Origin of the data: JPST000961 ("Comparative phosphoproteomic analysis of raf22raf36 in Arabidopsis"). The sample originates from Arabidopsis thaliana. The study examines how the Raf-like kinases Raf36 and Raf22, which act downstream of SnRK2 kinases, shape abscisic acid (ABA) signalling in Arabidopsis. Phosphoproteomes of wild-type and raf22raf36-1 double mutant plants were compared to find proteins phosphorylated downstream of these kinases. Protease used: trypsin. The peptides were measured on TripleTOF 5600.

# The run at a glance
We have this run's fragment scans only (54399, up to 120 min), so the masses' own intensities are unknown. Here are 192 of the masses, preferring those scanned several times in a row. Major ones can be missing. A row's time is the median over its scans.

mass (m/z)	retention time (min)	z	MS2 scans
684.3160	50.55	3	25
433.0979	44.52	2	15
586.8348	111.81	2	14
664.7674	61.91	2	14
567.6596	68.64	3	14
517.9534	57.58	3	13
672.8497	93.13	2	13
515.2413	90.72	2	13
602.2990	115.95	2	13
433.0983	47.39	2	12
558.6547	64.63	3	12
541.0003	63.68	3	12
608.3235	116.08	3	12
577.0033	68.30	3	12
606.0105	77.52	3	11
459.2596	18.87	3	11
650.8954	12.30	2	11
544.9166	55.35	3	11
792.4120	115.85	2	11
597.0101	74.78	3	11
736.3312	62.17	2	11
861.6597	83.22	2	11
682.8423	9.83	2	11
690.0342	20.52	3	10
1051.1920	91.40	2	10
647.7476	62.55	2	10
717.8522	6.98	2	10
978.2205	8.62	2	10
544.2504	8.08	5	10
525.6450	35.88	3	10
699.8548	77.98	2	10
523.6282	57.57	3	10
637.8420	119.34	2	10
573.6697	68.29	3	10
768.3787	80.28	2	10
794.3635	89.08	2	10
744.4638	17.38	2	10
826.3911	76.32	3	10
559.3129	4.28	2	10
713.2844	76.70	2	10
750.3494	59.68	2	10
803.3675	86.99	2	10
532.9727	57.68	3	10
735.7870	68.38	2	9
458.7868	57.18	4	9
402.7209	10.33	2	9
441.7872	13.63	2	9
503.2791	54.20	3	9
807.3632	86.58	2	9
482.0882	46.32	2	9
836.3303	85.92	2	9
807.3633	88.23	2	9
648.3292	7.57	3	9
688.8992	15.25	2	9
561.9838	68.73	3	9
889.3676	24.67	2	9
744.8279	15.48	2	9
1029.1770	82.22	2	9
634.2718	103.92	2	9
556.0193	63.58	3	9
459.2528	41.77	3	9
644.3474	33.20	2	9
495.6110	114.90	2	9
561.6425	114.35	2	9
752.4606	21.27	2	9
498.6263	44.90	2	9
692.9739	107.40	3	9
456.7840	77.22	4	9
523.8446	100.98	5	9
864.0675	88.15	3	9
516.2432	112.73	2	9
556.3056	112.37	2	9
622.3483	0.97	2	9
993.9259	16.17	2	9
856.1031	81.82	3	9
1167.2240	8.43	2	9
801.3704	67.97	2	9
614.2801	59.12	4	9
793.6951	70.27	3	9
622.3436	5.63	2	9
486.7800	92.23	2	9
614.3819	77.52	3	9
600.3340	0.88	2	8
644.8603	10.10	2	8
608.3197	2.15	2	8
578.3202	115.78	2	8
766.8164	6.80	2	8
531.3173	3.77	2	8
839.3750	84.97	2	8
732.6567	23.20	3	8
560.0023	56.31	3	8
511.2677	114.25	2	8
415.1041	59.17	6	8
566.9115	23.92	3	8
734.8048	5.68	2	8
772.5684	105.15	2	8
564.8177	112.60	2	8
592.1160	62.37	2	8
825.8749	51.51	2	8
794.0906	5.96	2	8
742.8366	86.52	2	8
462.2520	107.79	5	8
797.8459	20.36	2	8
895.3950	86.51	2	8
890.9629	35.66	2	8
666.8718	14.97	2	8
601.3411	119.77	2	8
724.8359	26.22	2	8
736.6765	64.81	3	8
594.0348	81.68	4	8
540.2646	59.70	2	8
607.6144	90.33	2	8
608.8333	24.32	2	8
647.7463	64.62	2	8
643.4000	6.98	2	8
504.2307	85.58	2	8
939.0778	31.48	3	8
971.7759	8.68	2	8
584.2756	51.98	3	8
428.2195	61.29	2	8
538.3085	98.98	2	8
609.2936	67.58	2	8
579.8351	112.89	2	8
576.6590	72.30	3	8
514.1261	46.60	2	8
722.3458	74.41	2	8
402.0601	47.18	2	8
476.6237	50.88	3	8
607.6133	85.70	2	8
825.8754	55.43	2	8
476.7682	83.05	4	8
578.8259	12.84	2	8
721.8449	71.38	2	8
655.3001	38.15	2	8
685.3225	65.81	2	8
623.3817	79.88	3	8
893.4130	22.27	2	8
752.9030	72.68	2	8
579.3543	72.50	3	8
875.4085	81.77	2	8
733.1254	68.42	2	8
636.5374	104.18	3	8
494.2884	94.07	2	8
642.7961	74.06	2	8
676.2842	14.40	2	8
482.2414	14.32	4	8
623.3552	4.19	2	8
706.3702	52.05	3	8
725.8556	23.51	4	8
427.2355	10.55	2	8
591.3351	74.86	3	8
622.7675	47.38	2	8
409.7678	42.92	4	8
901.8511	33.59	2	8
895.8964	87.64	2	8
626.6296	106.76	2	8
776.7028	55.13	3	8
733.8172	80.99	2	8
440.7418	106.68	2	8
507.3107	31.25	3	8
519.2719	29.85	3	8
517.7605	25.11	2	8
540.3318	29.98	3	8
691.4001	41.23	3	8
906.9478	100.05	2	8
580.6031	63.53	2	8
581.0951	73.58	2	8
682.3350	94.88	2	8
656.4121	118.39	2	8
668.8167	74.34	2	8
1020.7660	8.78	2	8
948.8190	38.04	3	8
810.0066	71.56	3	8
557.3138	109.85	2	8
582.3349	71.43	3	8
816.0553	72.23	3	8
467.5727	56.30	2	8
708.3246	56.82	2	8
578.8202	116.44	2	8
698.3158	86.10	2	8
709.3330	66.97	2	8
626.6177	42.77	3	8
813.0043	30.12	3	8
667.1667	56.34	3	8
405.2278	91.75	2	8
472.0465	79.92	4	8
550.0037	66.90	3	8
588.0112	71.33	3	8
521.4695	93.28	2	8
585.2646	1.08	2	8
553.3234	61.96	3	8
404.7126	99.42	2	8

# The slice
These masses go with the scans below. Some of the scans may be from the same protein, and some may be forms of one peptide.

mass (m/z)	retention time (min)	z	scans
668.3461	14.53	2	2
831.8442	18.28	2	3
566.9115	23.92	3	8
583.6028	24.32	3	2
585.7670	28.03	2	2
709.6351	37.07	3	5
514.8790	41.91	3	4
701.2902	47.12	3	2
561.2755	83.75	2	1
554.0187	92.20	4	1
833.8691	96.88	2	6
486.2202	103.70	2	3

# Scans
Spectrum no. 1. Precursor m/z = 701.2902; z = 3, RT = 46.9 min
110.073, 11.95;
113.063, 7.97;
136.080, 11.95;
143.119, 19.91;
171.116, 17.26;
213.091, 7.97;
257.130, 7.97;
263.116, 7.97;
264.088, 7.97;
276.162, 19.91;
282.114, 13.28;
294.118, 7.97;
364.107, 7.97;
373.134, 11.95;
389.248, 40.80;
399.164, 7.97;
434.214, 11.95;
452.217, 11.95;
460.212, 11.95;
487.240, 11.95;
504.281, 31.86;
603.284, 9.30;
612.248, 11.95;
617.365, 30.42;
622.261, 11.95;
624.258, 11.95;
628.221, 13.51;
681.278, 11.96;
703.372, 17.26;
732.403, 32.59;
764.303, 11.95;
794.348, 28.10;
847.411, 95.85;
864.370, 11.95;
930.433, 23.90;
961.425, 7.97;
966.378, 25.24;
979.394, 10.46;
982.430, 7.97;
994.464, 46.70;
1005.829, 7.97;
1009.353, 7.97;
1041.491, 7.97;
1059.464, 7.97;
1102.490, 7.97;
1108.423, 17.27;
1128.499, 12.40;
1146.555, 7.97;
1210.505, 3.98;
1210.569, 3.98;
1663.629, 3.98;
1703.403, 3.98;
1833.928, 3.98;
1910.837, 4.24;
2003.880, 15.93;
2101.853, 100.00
Peptide call: AVGSHC(cam)S(ph)LSEM(ox)DDLDLTR
Est. probability: 80%
Other possibilities: AVGSHC(cam)SLS(ph)EM(ox)DDLDLTR, probability 15%
From: Alkaline/neutral invertase CINV1 (CINV1, Q9LQF2)
Ion assignments (top candidate): precursor at 2101.853, y7 at 847.411, y8 at 994.464, y3 at 389.248, y6 at 732.403, y4 at 504.281, y5 at 617.365, b8-H3PO4 at 794.348, y16²⁺ at 966.378, a2 at 143.119, y2 at 276.162, b10 at 1108.423, b11²⁺ at 628.221, b7-H3PO4 at 681.278, imm. H at 110.073, b5-H2O at 434.214, b5 at 452.217, y4-NH3 at 487.240, b6 at 612.248, y10 at 1210.505

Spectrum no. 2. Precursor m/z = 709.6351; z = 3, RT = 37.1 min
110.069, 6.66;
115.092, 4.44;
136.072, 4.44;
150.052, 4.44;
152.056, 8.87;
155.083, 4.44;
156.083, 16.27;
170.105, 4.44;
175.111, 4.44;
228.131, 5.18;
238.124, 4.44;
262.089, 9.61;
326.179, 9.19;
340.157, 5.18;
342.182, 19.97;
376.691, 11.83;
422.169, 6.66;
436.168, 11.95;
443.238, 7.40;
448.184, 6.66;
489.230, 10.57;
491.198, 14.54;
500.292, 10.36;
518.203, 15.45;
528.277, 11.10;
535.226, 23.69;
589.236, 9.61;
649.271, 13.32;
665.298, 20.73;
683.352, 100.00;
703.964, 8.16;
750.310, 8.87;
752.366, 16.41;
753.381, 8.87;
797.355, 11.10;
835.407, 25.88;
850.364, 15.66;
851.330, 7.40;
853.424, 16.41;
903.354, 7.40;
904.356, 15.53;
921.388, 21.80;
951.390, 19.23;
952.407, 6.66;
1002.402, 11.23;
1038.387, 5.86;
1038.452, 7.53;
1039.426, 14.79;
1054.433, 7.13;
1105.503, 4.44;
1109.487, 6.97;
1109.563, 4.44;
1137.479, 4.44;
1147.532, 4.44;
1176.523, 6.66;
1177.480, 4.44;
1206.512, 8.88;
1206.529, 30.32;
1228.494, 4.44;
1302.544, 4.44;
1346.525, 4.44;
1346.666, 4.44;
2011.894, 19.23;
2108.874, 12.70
Peptide call: SSM(ox)NVNTGGGPASTS(ph)PPYGIH
Est. probability: 90%
Other possibilities: none
From: Protein indeterminate-domain 5, chloroplastic (IDD5, Q9ZUL3)
Ion assignments: y6 at 683.352, b5 at 535.226, b10 at 921.388, y6²⁺ at 342.182, y8 at 951.390, y7-H3PO4 at 752.366, y8-H3PO4 at 853.424, y7 at 850.364, b10-NH3 at 904.356, b5-NH3 at 518.203, b6 at 649.271, y7-H3PO4²⁺ at 376.691, M(ox)N internal at 262.089, y3 at 326.179, y11 at 1206.512, b7 at 750.310, precursor-NH3³⁺ at 703.964, y9 at 1038.452, b10-H2O at 903.354, y10 at 1109.487, imm. H at 110.069, b13 at 1176.523, GP internal at 155.083, y13-H2O at 1302.544

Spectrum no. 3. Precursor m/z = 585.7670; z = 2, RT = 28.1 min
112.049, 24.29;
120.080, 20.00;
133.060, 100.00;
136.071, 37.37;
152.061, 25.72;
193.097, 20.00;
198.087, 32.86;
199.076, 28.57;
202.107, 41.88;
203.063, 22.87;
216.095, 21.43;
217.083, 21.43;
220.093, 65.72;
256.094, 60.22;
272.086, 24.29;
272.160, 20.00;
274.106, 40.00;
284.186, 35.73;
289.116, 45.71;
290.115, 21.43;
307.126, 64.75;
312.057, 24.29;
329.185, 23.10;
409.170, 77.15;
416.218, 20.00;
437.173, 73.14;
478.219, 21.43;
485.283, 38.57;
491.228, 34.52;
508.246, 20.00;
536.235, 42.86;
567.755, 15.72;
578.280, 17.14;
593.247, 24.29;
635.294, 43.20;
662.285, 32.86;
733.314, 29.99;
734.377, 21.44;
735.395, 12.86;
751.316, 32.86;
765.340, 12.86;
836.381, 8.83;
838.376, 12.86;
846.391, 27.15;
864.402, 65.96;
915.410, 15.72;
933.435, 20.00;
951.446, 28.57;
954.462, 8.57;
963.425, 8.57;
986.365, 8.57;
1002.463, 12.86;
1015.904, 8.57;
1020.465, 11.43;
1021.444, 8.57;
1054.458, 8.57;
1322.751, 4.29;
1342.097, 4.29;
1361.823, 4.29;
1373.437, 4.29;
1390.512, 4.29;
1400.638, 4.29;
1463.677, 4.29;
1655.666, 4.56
Peptide call: DTGYVGSALSSN
Est. probability: 99%
Other possibilities: none
From: Selenium-binding protein 2 (SBP2, Q93WN0)
Ion assignments: y1 at 133.060, a4 at 409.170, b4 at 437.173, b9 at 864.402, y2 at 220.093, y3 at 307.126, b3-H2O at 256.094, y3-H2O at 289.116, y7 at 635.294, b5 at 536.235, b3 at 274.106, b7-H2O at 662.285, b8 at 751.316, b8-H2O at 733.314, b10 at 951.446, b9-H2O at 846.391, b6 at 593.247, GSAL internal at 329.185, y2-NH3 at 203.063, y8 at 734.377, b2 at 217.083, SAL internal at 272.160, b10-H2O at 933.435, y6 at 578.280, b11-H2O at 1020.465, y10 at 954.462

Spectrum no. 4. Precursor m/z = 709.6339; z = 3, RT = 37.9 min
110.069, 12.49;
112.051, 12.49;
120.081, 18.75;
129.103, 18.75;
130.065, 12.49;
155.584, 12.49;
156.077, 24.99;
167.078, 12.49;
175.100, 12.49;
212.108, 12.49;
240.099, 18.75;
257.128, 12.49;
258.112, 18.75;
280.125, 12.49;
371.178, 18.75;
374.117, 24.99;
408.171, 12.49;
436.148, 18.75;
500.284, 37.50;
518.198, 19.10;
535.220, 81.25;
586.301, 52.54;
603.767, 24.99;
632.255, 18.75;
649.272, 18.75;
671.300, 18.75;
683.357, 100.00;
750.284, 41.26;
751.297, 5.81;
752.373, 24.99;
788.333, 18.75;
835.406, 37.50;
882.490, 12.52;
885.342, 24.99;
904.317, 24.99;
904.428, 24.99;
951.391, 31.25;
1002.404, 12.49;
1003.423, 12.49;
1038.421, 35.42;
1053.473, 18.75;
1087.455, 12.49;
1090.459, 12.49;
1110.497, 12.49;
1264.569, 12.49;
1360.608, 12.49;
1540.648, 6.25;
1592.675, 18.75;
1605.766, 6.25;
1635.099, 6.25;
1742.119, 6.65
Same precursor as scan 2. Shared peaks include that scan's b5, b6, y6 and y8.
Peptide call: SSM(ox)NVNTGGGPASTS(ph)PPYGIH
Est. probability: 95%
Other possibilities: none
From: Protein indeterminate-domain 5, chloroplastic (IDD5, Q9ZUL3)
Ion assignments: y6 at 683.357, b5 at 535.220, y5 at 586.301, y9 at 1038.421, y8 at 951.391, y1 at 156.077, y11²⁺ at 603.767, y7-H3PO4 at 752.373, b5-NH3 at 518.198, b4 at 436.148, b6 at 649.272, y16-NH3²⁺ at 788.333, y16 at 1592.675, imm. H at 110.069, b17-H3PO4 at 1540.648

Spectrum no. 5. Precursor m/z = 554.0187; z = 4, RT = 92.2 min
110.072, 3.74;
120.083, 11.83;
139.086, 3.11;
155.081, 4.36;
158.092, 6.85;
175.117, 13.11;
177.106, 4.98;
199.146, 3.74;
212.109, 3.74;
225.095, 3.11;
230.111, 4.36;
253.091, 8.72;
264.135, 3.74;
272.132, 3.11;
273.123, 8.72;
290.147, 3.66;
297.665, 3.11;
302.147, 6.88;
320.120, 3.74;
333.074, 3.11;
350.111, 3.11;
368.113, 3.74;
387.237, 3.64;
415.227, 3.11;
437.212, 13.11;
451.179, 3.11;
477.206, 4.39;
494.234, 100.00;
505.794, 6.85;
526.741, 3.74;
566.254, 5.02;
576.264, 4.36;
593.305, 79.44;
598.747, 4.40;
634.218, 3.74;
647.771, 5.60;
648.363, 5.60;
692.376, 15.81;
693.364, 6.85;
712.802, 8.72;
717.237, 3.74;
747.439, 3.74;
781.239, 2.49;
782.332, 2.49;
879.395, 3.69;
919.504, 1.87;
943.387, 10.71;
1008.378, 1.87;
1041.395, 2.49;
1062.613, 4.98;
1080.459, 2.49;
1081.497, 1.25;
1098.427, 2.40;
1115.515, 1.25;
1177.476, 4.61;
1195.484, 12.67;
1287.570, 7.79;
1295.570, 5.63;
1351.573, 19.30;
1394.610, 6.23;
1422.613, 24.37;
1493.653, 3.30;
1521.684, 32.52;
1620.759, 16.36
Peptide call: PGFLM(ox)EHDHDVGAVVVGFDR
Est. probability: 98%
Other possibilities: none
From: Phosphoglycolate phosphatase 1B, chloroplastic (PGLP1B, P0DKC4) (or a close relative)
Ion assignments: y4 at 494.234, y5 at 593.305, b14 at 1521.684, b13 at 1422.613, b12 at 1351.573, b15 at 1620.759, y6 at 692.376, y1 at 175.117, y3 at 437.212, b10 at 1195.484, imm. F at 120.083, b8 at 943.387, HD internal at 253.091, y2-NH3 at 273.123, b12-CH4SO at 1287.570, b3 at 302.147, y1-NH3 at 158.092, a13 at 1394.610, b11²⁺ at 647.771, b10-H2O at 1177.476, y4-NH3 at 477.206, b2 at 155.081, imm. H at 110.072, b8-CH4SO at 879.395, y2 at 290.147, a4 at 387.237, y2-H2O at 272.132, b4 at 415.227, b9 at 1080.459, y9 at 919.504

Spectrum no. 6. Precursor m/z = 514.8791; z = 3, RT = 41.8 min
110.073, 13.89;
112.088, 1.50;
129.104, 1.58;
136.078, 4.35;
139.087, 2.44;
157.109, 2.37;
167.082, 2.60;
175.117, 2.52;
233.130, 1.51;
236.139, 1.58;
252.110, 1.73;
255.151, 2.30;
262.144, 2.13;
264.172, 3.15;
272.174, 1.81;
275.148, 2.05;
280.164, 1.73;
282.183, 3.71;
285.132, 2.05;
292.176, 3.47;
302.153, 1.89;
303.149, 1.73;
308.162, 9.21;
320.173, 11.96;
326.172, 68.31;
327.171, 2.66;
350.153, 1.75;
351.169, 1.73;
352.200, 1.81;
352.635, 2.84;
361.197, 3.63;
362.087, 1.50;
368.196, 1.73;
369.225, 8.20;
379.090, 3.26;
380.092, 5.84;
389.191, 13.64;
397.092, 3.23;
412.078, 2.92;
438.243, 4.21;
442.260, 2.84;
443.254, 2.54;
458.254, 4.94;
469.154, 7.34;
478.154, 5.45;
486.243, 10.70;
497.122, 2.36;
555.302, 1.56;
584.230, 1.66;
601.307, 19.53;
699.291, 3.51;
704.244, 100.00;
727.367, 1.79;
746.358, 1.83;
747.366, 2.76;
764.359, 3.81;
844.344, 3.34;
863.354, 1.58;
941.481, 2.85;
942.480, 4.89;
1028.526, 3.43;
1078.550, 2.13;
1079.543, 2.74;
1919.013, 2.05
Peptide call: RYS(ph)PPYYS(ph)PPR
Est. probability: 99%
Other possibilities: none
From: Serine/arginine-rich SC35-like splicing factor SCL30 (SCL30, Q8L3X8)
Ion assignments: y5-H3PO4 at 601.307, b3-H3PO4 at 389.191, b2 at 320.173, b4-H3PO4 at 486.243, y3 at 369.225, b3-H2O at 469.154, imm. Y at 136.078, y4-H3PO4 at 438.243, y6-H3PO4 at 764.359, y5 at 699.291, a2 at 292.176, b6 at 844.344, y1 at 175.117, y1-H2O at 157.109, y2-NH3 at 255.151, b6-H3PO4 at 746.358, y2 at 272.174, y3-NH3 at 352.200, y5²⁺ at 350.153, b2-NH3 at 303.149, b4 at 584.230, imm. R-NH3 at 112.088

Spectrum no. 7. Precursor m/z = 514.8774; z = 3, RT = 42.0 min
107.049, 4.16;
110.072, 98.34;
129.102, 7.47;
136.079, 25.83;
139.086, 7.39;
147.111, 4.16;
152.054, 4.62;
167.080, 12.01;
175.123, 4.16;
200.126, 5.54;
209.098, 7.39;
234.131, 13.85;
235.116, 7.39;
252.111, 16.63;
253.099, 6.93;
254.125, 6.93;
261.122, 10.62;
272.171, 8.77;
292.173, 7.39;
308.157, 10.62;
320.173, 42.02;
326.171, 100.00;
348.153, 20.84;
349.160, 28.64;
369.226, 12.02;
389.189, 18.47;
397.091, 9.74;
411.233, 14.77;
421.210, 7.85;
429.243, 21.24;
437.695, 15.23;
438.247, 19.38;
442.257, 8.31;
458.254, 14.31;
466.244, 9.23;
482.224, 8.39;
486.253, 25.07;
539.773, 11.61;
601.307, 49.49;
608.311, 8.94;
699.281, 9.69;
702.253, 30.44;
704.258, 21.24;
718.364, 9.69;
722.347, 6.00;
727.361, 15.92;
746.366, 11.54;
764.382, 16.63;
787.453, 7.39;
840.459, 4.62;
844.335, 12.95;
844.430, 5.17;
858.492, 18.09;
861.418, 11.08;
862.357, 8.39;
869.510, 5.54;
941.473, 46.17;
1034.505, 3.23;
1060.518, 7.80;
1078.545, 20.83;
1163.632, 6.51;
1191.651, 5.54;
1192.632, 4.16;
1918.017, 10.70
The same precursor as scan 6 and at about the same time. Recurring here: scan 6's b2, b6, y2, y3 and y5.
Peptide call: RYS(ph)PPYYS(ph)PPR
Est. probability: 98%
Other possibilities: none
From: Serine/arginine-rich SC35-like splicing factor SCL30 (SCL30, Q8L3X8)
Ion assignments: y5-H3PO4 at 601.307, b2 at 320.173, b4-H3PO4 at 486.253, y4-H3PO4 at 438.247, b3-H3PO4 at 389.189, y6-H3PO4 at 764.382, b6 at 844.335, y3 at 369.226, b6-H3PO4 at 746.366, y7-H3PO4 at 861.418, y5 at 699.281, y2 at 272.171, precursor-H3PO4³⁺ at 482.224, y6 at 862.357, a2 at 292.173

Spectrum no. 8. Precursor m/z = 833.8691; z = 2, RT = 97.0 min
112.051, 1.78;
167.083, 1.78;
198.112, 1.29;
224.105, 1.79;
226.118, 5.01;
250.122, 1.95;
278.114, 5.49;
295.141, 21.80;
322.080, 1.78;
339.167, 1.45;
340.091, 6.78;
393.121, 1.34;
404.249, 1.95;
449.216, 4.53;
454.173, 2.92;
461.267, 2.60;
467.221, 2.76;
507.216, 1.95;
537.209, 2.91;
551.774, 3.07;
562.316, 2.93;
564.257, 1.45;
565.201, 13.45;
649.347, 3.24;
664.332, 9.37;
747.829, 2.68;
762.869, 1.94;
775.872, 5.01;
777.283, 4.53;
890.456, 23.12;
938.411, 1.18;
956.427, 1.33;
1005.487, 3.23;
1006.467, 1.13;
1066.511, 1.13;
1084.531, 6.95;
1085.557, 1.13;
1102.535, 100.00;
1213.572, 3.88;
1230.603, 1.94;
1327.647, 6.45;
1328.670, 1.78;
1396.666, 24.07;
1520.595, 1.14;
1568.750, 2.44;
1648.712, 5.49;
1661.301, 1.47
Peptide call: ATS(ph)PQPDGPSSTGGSLK
Est. probability: 98%
Other possibilities: none
From: Dynamin-2B (DRP2B, Q9LQ55)
Ion assignments: y12 at 1102.535, y15-H3PO4 at 1396.666, y10 at 890.456, b5 at 565.201, y14²⁺ at 664.332, y12-H2O at 1084.531, b3 at 340.091, y14 at 1327.647, PQ internal at 226.118, b7 at 777.283, y13-NH3 at 1213.572, y7 at 649.347, y11 at 1005.487, y12²⁺ at 551.774, y6 at 562.316, a5 at 537.209, b5-H3PO4 at 467.221, y15²⁺ at 747.829, y5 at 461.267, y4 at 404.249, y13 at 1230.603, b3-H2O at 322.080, b4-H3PO4 at 339.167

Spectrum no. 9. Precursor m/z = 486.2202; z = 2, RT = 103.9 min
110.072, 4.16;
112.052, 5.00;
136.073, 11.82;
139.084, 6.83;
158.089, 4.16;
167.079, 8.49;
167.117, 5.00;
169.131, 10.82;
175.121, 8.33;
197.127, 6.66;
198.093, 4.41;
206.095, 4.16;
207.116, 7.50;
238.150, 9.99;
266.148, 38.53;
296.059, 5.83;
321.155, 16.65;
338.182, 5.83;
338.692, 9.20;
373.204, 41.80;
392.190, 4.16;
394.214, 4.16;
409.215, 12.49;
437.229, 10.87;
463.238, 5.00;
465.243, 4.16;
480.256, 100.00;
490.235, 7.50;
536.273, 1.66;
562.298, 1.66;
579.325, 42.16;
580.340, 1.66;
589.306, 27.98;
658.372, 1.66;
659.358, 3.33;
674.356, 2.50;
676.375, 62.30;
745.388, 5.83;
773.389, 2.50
Peptide call: GAS(ph)PVAAYR
Est. probability: 99%
Other possibilities: none
From: Serine/arginine-rich splicing factor RS40 (RS40, P92965)
Ion assignments: y4 at 480.256, y6 at 676.375, y5 at 579.325, y7-H3PO4²⁺ at 373.204, y2-NH3 at 321.155, y3 at 409.215, imm. Y at 136.073, precursor-H3PO4²⁺ at 437.229, y6²⁺ at 338.692, y1 at 175.121, PV internal at 197.127, b3 at 296.059, y2 at 338.182, y3-NH3 at 392.190, b6-H3PO4 at 465.243, y6-NH3 at 659.358, y5-NH3 at 562.298

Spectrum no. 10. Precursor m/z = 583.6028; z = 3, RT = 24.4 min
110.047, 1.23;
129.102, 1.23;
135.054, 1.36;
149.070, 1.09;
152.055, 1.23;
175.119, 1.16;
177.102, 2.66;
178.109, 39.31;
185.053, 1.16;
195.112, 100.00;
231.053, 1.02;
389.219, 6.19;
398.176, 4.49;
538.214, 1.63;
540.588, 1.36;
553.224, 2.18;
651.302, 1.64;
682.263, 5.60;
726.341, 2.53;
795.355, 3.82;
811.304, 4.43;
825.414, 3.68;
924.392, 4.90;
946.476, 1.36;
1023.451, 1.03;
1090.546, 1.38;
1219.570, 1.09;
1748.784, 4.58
Peptide call: DDNGKPVVLEC(gsh)VR
Est. probability: 40%
Other possibilities: none
From: Aspartate aminotransferase, mitochondrial (ASP1, P46643), if the peptide is right
Ion assignments: y3 at 682.263, y5 at 924.392, precursor at 1748.784, y4 at 811.304, b8 at 825.414, b7 at 726.341, y1 at 175.119, y8 at 1219.570, y6 at 1023.451

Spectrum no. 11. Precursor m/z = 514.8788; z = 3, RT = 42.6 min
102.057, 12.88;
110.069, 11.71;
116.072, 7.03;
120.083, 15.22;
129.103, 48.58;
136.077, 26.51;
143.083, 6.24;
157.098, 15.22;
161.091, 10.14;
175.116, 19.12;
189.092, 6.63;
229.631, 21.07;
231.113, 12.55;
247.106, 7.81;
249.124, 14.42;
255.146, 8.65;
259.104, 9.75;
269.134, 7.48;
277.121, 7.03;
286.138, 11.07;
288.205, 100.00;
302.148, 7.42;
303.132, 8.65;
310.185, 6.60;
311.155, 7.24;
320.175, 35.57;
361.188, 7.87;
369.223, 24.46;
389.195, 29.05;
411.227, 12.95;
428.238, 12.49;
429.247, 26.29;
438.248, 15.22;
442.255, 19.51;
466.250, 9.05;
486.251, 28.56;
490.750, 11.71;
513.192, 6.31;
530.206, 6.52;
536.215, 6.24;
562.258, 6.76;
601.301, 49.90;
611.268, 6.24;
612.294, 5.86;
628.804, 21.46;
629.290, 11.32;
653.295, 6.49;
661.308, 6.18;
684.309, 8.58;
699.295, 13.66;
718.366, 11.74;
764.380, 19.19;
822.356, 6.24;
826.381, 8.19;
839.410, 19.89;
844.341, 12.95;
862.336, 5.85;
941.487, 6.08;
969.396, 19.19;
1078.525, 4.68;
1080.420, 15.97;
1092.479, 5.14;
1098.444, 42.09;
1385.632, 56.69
The same precursor as scan 6. Recurring here: scan 6's b2, b6, y1, y3 and y5.
Peptide call: RYS(ph)PPYYS(ph)PPR
Est. probability: 99%
Other possibilities: none
From: Serine/arginine-rich SC35-like splicing factor SCL30 (SCL30, Q8L3X8)
Ion assignments: y5-H3PO4 at 601.301, b2 at 320.175, b3-H3PO4 at 389.195, b4-H3PO4 at 486.251, imm. Y at 136.077, y3 at 369.223, y6-H3PO4 at 764.380, y1 at 175.116, y4-H3PO4 at 438.248, y5 at 699.295, b6 at 844.341, y2-NH3 at 255.146, y4 at 536.215, y6 at 862.336

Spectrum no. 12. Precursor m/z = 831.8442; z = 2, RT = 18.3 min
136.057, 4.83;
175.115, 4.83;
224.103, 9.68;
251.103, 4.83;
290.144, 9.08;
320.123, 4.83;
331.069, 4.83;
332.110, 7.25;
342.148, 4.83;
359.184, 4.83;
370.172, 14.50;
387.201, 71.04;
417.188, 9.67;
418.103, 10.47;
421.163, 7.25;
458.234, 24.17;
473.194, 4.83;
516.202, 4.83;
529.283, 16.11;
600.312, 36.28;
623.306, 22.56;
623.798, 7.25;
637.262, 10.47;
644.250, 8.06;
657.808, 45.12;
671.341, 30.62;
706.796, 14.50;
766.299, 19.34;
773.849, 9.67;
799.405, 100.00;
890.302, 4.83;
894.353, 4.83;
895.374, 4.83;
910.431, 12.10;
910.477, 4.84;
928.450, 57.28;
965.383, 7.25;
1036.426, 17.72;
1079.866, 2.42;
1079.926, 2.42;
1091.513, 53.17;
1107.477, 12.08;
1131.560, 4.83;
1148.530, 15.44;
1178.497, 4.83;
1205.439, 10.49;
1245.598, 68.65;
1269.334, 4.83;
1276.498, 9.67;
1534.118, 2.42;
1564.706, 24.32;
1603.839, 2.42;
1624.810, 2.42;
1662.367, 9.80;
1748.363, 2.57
Peptide call: SYS(ph)PGYEGAAAAAPDR
Est. probability: 99%
Other possibilities: none
From: Serine/arginine-rich SC35-like splicing factor SCL30 (SCL30, Q8L3X8)
Ion assignments: y9 at 799.405, y3 at 387.201, y13 at 1245.598, y10 at 928.450, y11 at 1091.513, y14-H3PO4²⁺ at 657.808, y6 at 600.312, y7 at 671.341, y4 at 458.234, y13²⁺ at 623.306, b7-H3PO4 at 766.299, b11-H3PO4 at 1036.426, y5 at 529.283, y12 at 1148.530, y3-NH3 at 370.172, y14²⁺ at 706.796, y10-H2O at 910.431, b12-H3PO4 at 1107.477, b12 at 1205.439, b3 at 418.103, b6-H3PO4 at 637.262, b13 at 1276.498, y2 at 290.144, b10-H3PO4 at 965.383, b2 at 251.103, b3-H3PO4 at 320.123, YS(ph) internal at 331.069, b9-H3PO4 at 894.353, b13-H3PO4 at 1178.497

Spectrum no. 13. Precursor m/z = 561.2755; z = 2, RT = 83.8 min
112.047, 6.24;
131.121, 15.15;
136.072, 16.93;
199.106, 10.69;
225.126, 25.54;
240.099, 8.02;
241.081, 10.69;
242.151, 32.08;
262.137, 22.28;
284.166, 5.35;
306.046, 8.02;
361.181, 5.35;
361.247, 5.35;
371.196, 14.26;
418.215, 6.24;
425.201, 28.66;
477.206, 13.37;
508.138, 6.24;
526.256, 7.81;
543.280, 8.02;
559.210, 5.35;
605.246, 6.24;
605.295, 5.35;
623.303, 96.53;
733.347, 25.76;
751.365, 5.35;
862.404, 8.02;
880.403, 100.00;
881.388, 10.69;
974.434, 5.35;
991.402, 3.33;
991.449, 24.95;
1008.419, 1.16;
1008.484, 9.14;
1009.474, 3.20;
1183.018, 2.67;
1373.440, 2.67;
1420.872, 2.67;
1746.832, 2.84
Peptide call: LQEQPTYDK
Est. probability: 99%
Other possibilities: none
From: Translationally-controlled tumor protein 1 (TCTP1, P31265)
Ion assignments: y7 at 880.403, y5 at 623.303, b2 at 242.151, y3 at 425.201, y6-H2O at 733.347, b2-NH3 at 225.126, y8-NH3 at 991.449, y2 at 262.137, b3 at 371.196, y7-H2O at 862.404, y4 at 526.256, y5-H2O at 605.295, y6 at 751.365

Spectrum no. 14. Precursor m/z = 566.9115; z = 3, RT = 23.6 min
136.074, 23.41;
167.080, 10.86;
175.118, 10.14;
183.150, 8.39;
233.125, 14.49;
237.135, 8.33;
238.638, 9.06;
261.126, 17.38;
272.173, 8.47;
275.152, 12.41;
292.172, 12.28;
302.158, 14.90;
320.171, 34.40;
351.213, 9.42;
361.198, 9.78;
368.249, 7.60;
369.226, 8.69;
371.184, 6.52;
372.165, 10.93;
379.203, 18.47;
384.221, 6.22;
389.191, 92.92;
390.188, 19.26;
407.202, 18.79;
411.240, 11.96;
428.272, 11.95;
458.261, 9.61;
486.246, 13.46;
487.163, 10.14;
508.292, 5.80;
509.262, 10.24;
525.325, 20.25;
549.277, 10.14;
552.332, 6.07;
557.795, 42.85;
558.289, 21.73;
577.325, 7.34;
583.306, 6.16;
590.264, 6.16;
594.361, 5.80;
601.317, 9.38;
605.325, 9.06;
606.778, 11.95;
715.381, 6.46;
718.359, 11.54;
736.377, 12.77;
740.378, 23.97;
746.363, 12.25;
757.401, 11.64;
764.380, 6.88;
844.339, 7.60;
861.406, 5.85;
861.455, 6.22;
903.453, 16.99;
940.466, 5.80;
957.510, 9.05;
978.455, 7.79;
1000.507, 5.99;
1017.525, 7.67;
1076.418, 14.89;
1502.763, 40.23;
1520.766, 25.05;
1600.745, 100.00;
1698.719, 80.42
Against scan 6, this peptide measures about 156.10 Da heavier. Shared peaks include scan 6's b2, b6 and y1. Shifted by that mass: scan 6's y2 to 428.272 (y3 here), y3 to 525.325 (y4 here).
Peptide call: RYS(ph)PPYYS(ph)PPRR
Est. probability: 99%
Other possibilities: none
From: Serine/arginine-rich SC35-like splicing factor SCL30 (SCL30, Q8L3X8)
Ion assignments: b3-H3PO4 at 389.191, precursor at 1698.719, y9-H3PO4²⁺ at 557.795, b2 at 320.171, imm. Y at 136.074, y4 at 525.325, y6-H3PO4²⁺ at 379.203, b2-H2O at 302.158, b8-H3PO4 at 1076.418, b4-H3PO4 at 486.246, a2 at 292.172, b6-H3PO4 at 746.363, y3-NH3 at 411.240, y3 at 428.272, y9²⁺ at 606.778, y6-H3PO4 at 757.401, y8-H3PO4²⁺ at 509.262, y1 at 175.118, b3 at 487.163, PPR internal at 351.213, y8-H3PO4 at 1017.525, b6 at 844.339, b5-H3PO4 at 583.306, y4-NH3 at 508.292

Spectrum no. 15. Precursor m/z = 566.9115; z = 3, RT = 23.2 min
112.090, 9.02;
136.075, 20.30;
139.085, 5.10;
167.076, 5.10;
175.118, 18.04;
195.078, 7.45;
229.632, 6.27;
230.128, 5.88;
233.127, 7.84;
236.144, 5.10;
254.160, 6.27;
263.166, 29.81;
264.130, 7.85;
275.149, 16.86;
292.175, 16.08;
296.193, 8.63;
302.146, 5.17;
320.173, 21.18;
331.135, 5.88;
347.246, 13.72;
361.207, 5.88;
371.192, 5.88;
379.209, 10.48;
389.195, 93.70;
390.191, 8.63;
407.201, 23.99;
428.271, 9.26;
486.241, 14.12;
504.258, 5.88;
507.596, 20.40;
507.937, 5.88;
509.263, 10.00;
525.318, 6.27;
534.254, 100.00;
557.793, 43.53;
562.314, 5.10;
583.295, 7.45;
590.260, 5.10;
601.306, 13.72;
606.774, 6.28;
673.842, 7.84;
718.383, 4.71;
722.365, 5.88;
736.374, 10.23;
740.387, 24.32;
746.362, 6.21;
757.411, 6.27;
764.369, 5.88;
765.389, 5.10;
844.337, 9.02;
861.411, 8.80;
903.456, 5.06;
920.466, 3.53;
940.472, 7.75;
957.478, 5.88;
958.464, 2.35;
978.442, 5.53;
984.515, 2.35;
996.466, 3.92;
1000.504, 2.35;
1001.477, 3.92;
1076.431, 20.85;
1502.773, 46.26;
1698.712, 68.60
Same precursor as scan 14 and at about the same time. Recurring here: that scan's b2, b6, y1, y3, y4 and y9²⁺.
Peptide call: RYS(ph)PPYYS(ph)PPRR
Est. probability: 99%
Other possibilities: none
From: Serine/arginine-rich SC35-like splicing factor SCL30 (SCL30, Q8L3X8)
Ion assignments: precursor-H3PO4³⁺ at 534.254, b3-H3PO4 at 389.195, precursor at 1698.712, y9-H3PO4²⁺ at 557.793, y4²⁺ at 263.166, b2 at 320.173, b8-H3PO4 at 1076.431, imm. Y at 136.075, y1 at 175.118, a2 at 292.175, b4-H3PO4 at 486.241, y6-H3PO4²⁺ at 379.209, y8-H3PO4²⁺ at 509.263, y3 at 428.271, b6 at 844.337, b5-H3PO4 at 583.295, y9²⁺ at 606.774, PR internal at 254.160, y4 at 525.318, y6-H3PO4 at 757.411, b6-H3PO4 at 746.362, y7-H3PO4 at 920.466

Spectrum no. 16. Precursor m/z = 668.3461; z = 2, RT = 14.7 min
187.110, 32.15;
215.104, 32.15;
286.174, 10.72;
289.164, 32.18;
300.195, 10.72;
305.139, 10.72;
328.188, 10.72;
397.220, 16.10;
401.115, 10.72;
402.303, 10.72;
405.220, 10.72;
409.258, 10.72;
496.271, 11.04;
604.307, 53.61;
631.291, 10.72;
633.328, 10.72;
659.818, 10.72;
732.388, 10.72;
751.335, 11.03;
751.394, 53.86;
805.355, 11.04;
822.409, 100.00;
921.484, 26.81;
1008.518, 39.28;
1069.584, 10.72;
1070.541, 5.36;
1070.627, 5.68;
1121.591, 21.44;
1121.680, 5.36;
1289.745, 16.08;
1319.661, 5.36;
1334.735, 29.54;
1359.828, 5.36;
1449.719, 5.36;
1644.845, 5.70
Peptide call: DVLSVAFSLDNR
Est. probability: 99%
Other possibilities: none
From: Small ribosomal subunit protein RACK1z (RACK1A, O24456)
Ion assignments: y7 at 822.409, y5 at 604.307, y9 at 1008.518, y2 at 289.164, a2 at 187.110, b2 at 215.104, y8 at 921.484, y10 at 1121.591, a3 at 300.195, b3 at 328.188, b7 at 732.388

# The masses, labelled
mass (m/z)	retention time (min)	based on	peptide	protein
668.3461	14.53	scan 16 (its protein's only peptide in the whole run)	DVLSVAFSLDNR	RACK1A (rests on one peptide)
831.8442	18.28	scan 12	SYS(ph)PGYEGAAAAAPDR	SCL30
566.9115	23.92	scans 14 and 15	RYS(ph)PPYYS(ph)PPRR	SCL30
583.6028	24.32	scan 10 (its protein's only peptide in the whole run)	DDNGKPVVLEC(gsh)VR (only a guess)	ASP1, if the peptide is right (rests on one peptide)
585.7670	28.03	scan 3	DTGYVGSALSSN	SBP2
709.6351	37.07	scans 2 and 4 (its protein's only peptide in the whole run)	SSM(ox)NVNTGGGPASTS(ph)PPYGIH	IDD5 (rests on one peptide)
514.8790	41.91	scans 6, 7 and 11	RYS(ph)PPYYS(ph)PPR	SCL30
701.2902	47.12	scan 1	AVGSHC(cam)S(ph)LSEM(ox)DDLDLTR (site uncertain)	CINV1
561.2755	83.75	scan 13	LQEQPTYDK	TCTP1
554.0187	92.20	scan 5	PGFLM(ox)EHDHDVGAVVVGFDR	PGLP1B (or a close relative)
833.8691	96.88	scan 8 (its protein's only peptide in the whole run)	ATS(ph)PQPDGPSSTGGSLK	DRP2B (rests on one peptide)
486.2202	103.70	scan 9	GAS(ph)PVAAYR	RS40

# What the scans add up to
- Scans 6, 7, 11, 12, 14 and 15: 3 peptides of Serine/arginine-rich SC35-like splicing factor SCL30 (SCL30, Q8L3X8). These scans cover residues 3-14 and 204-219 of its 262 residues.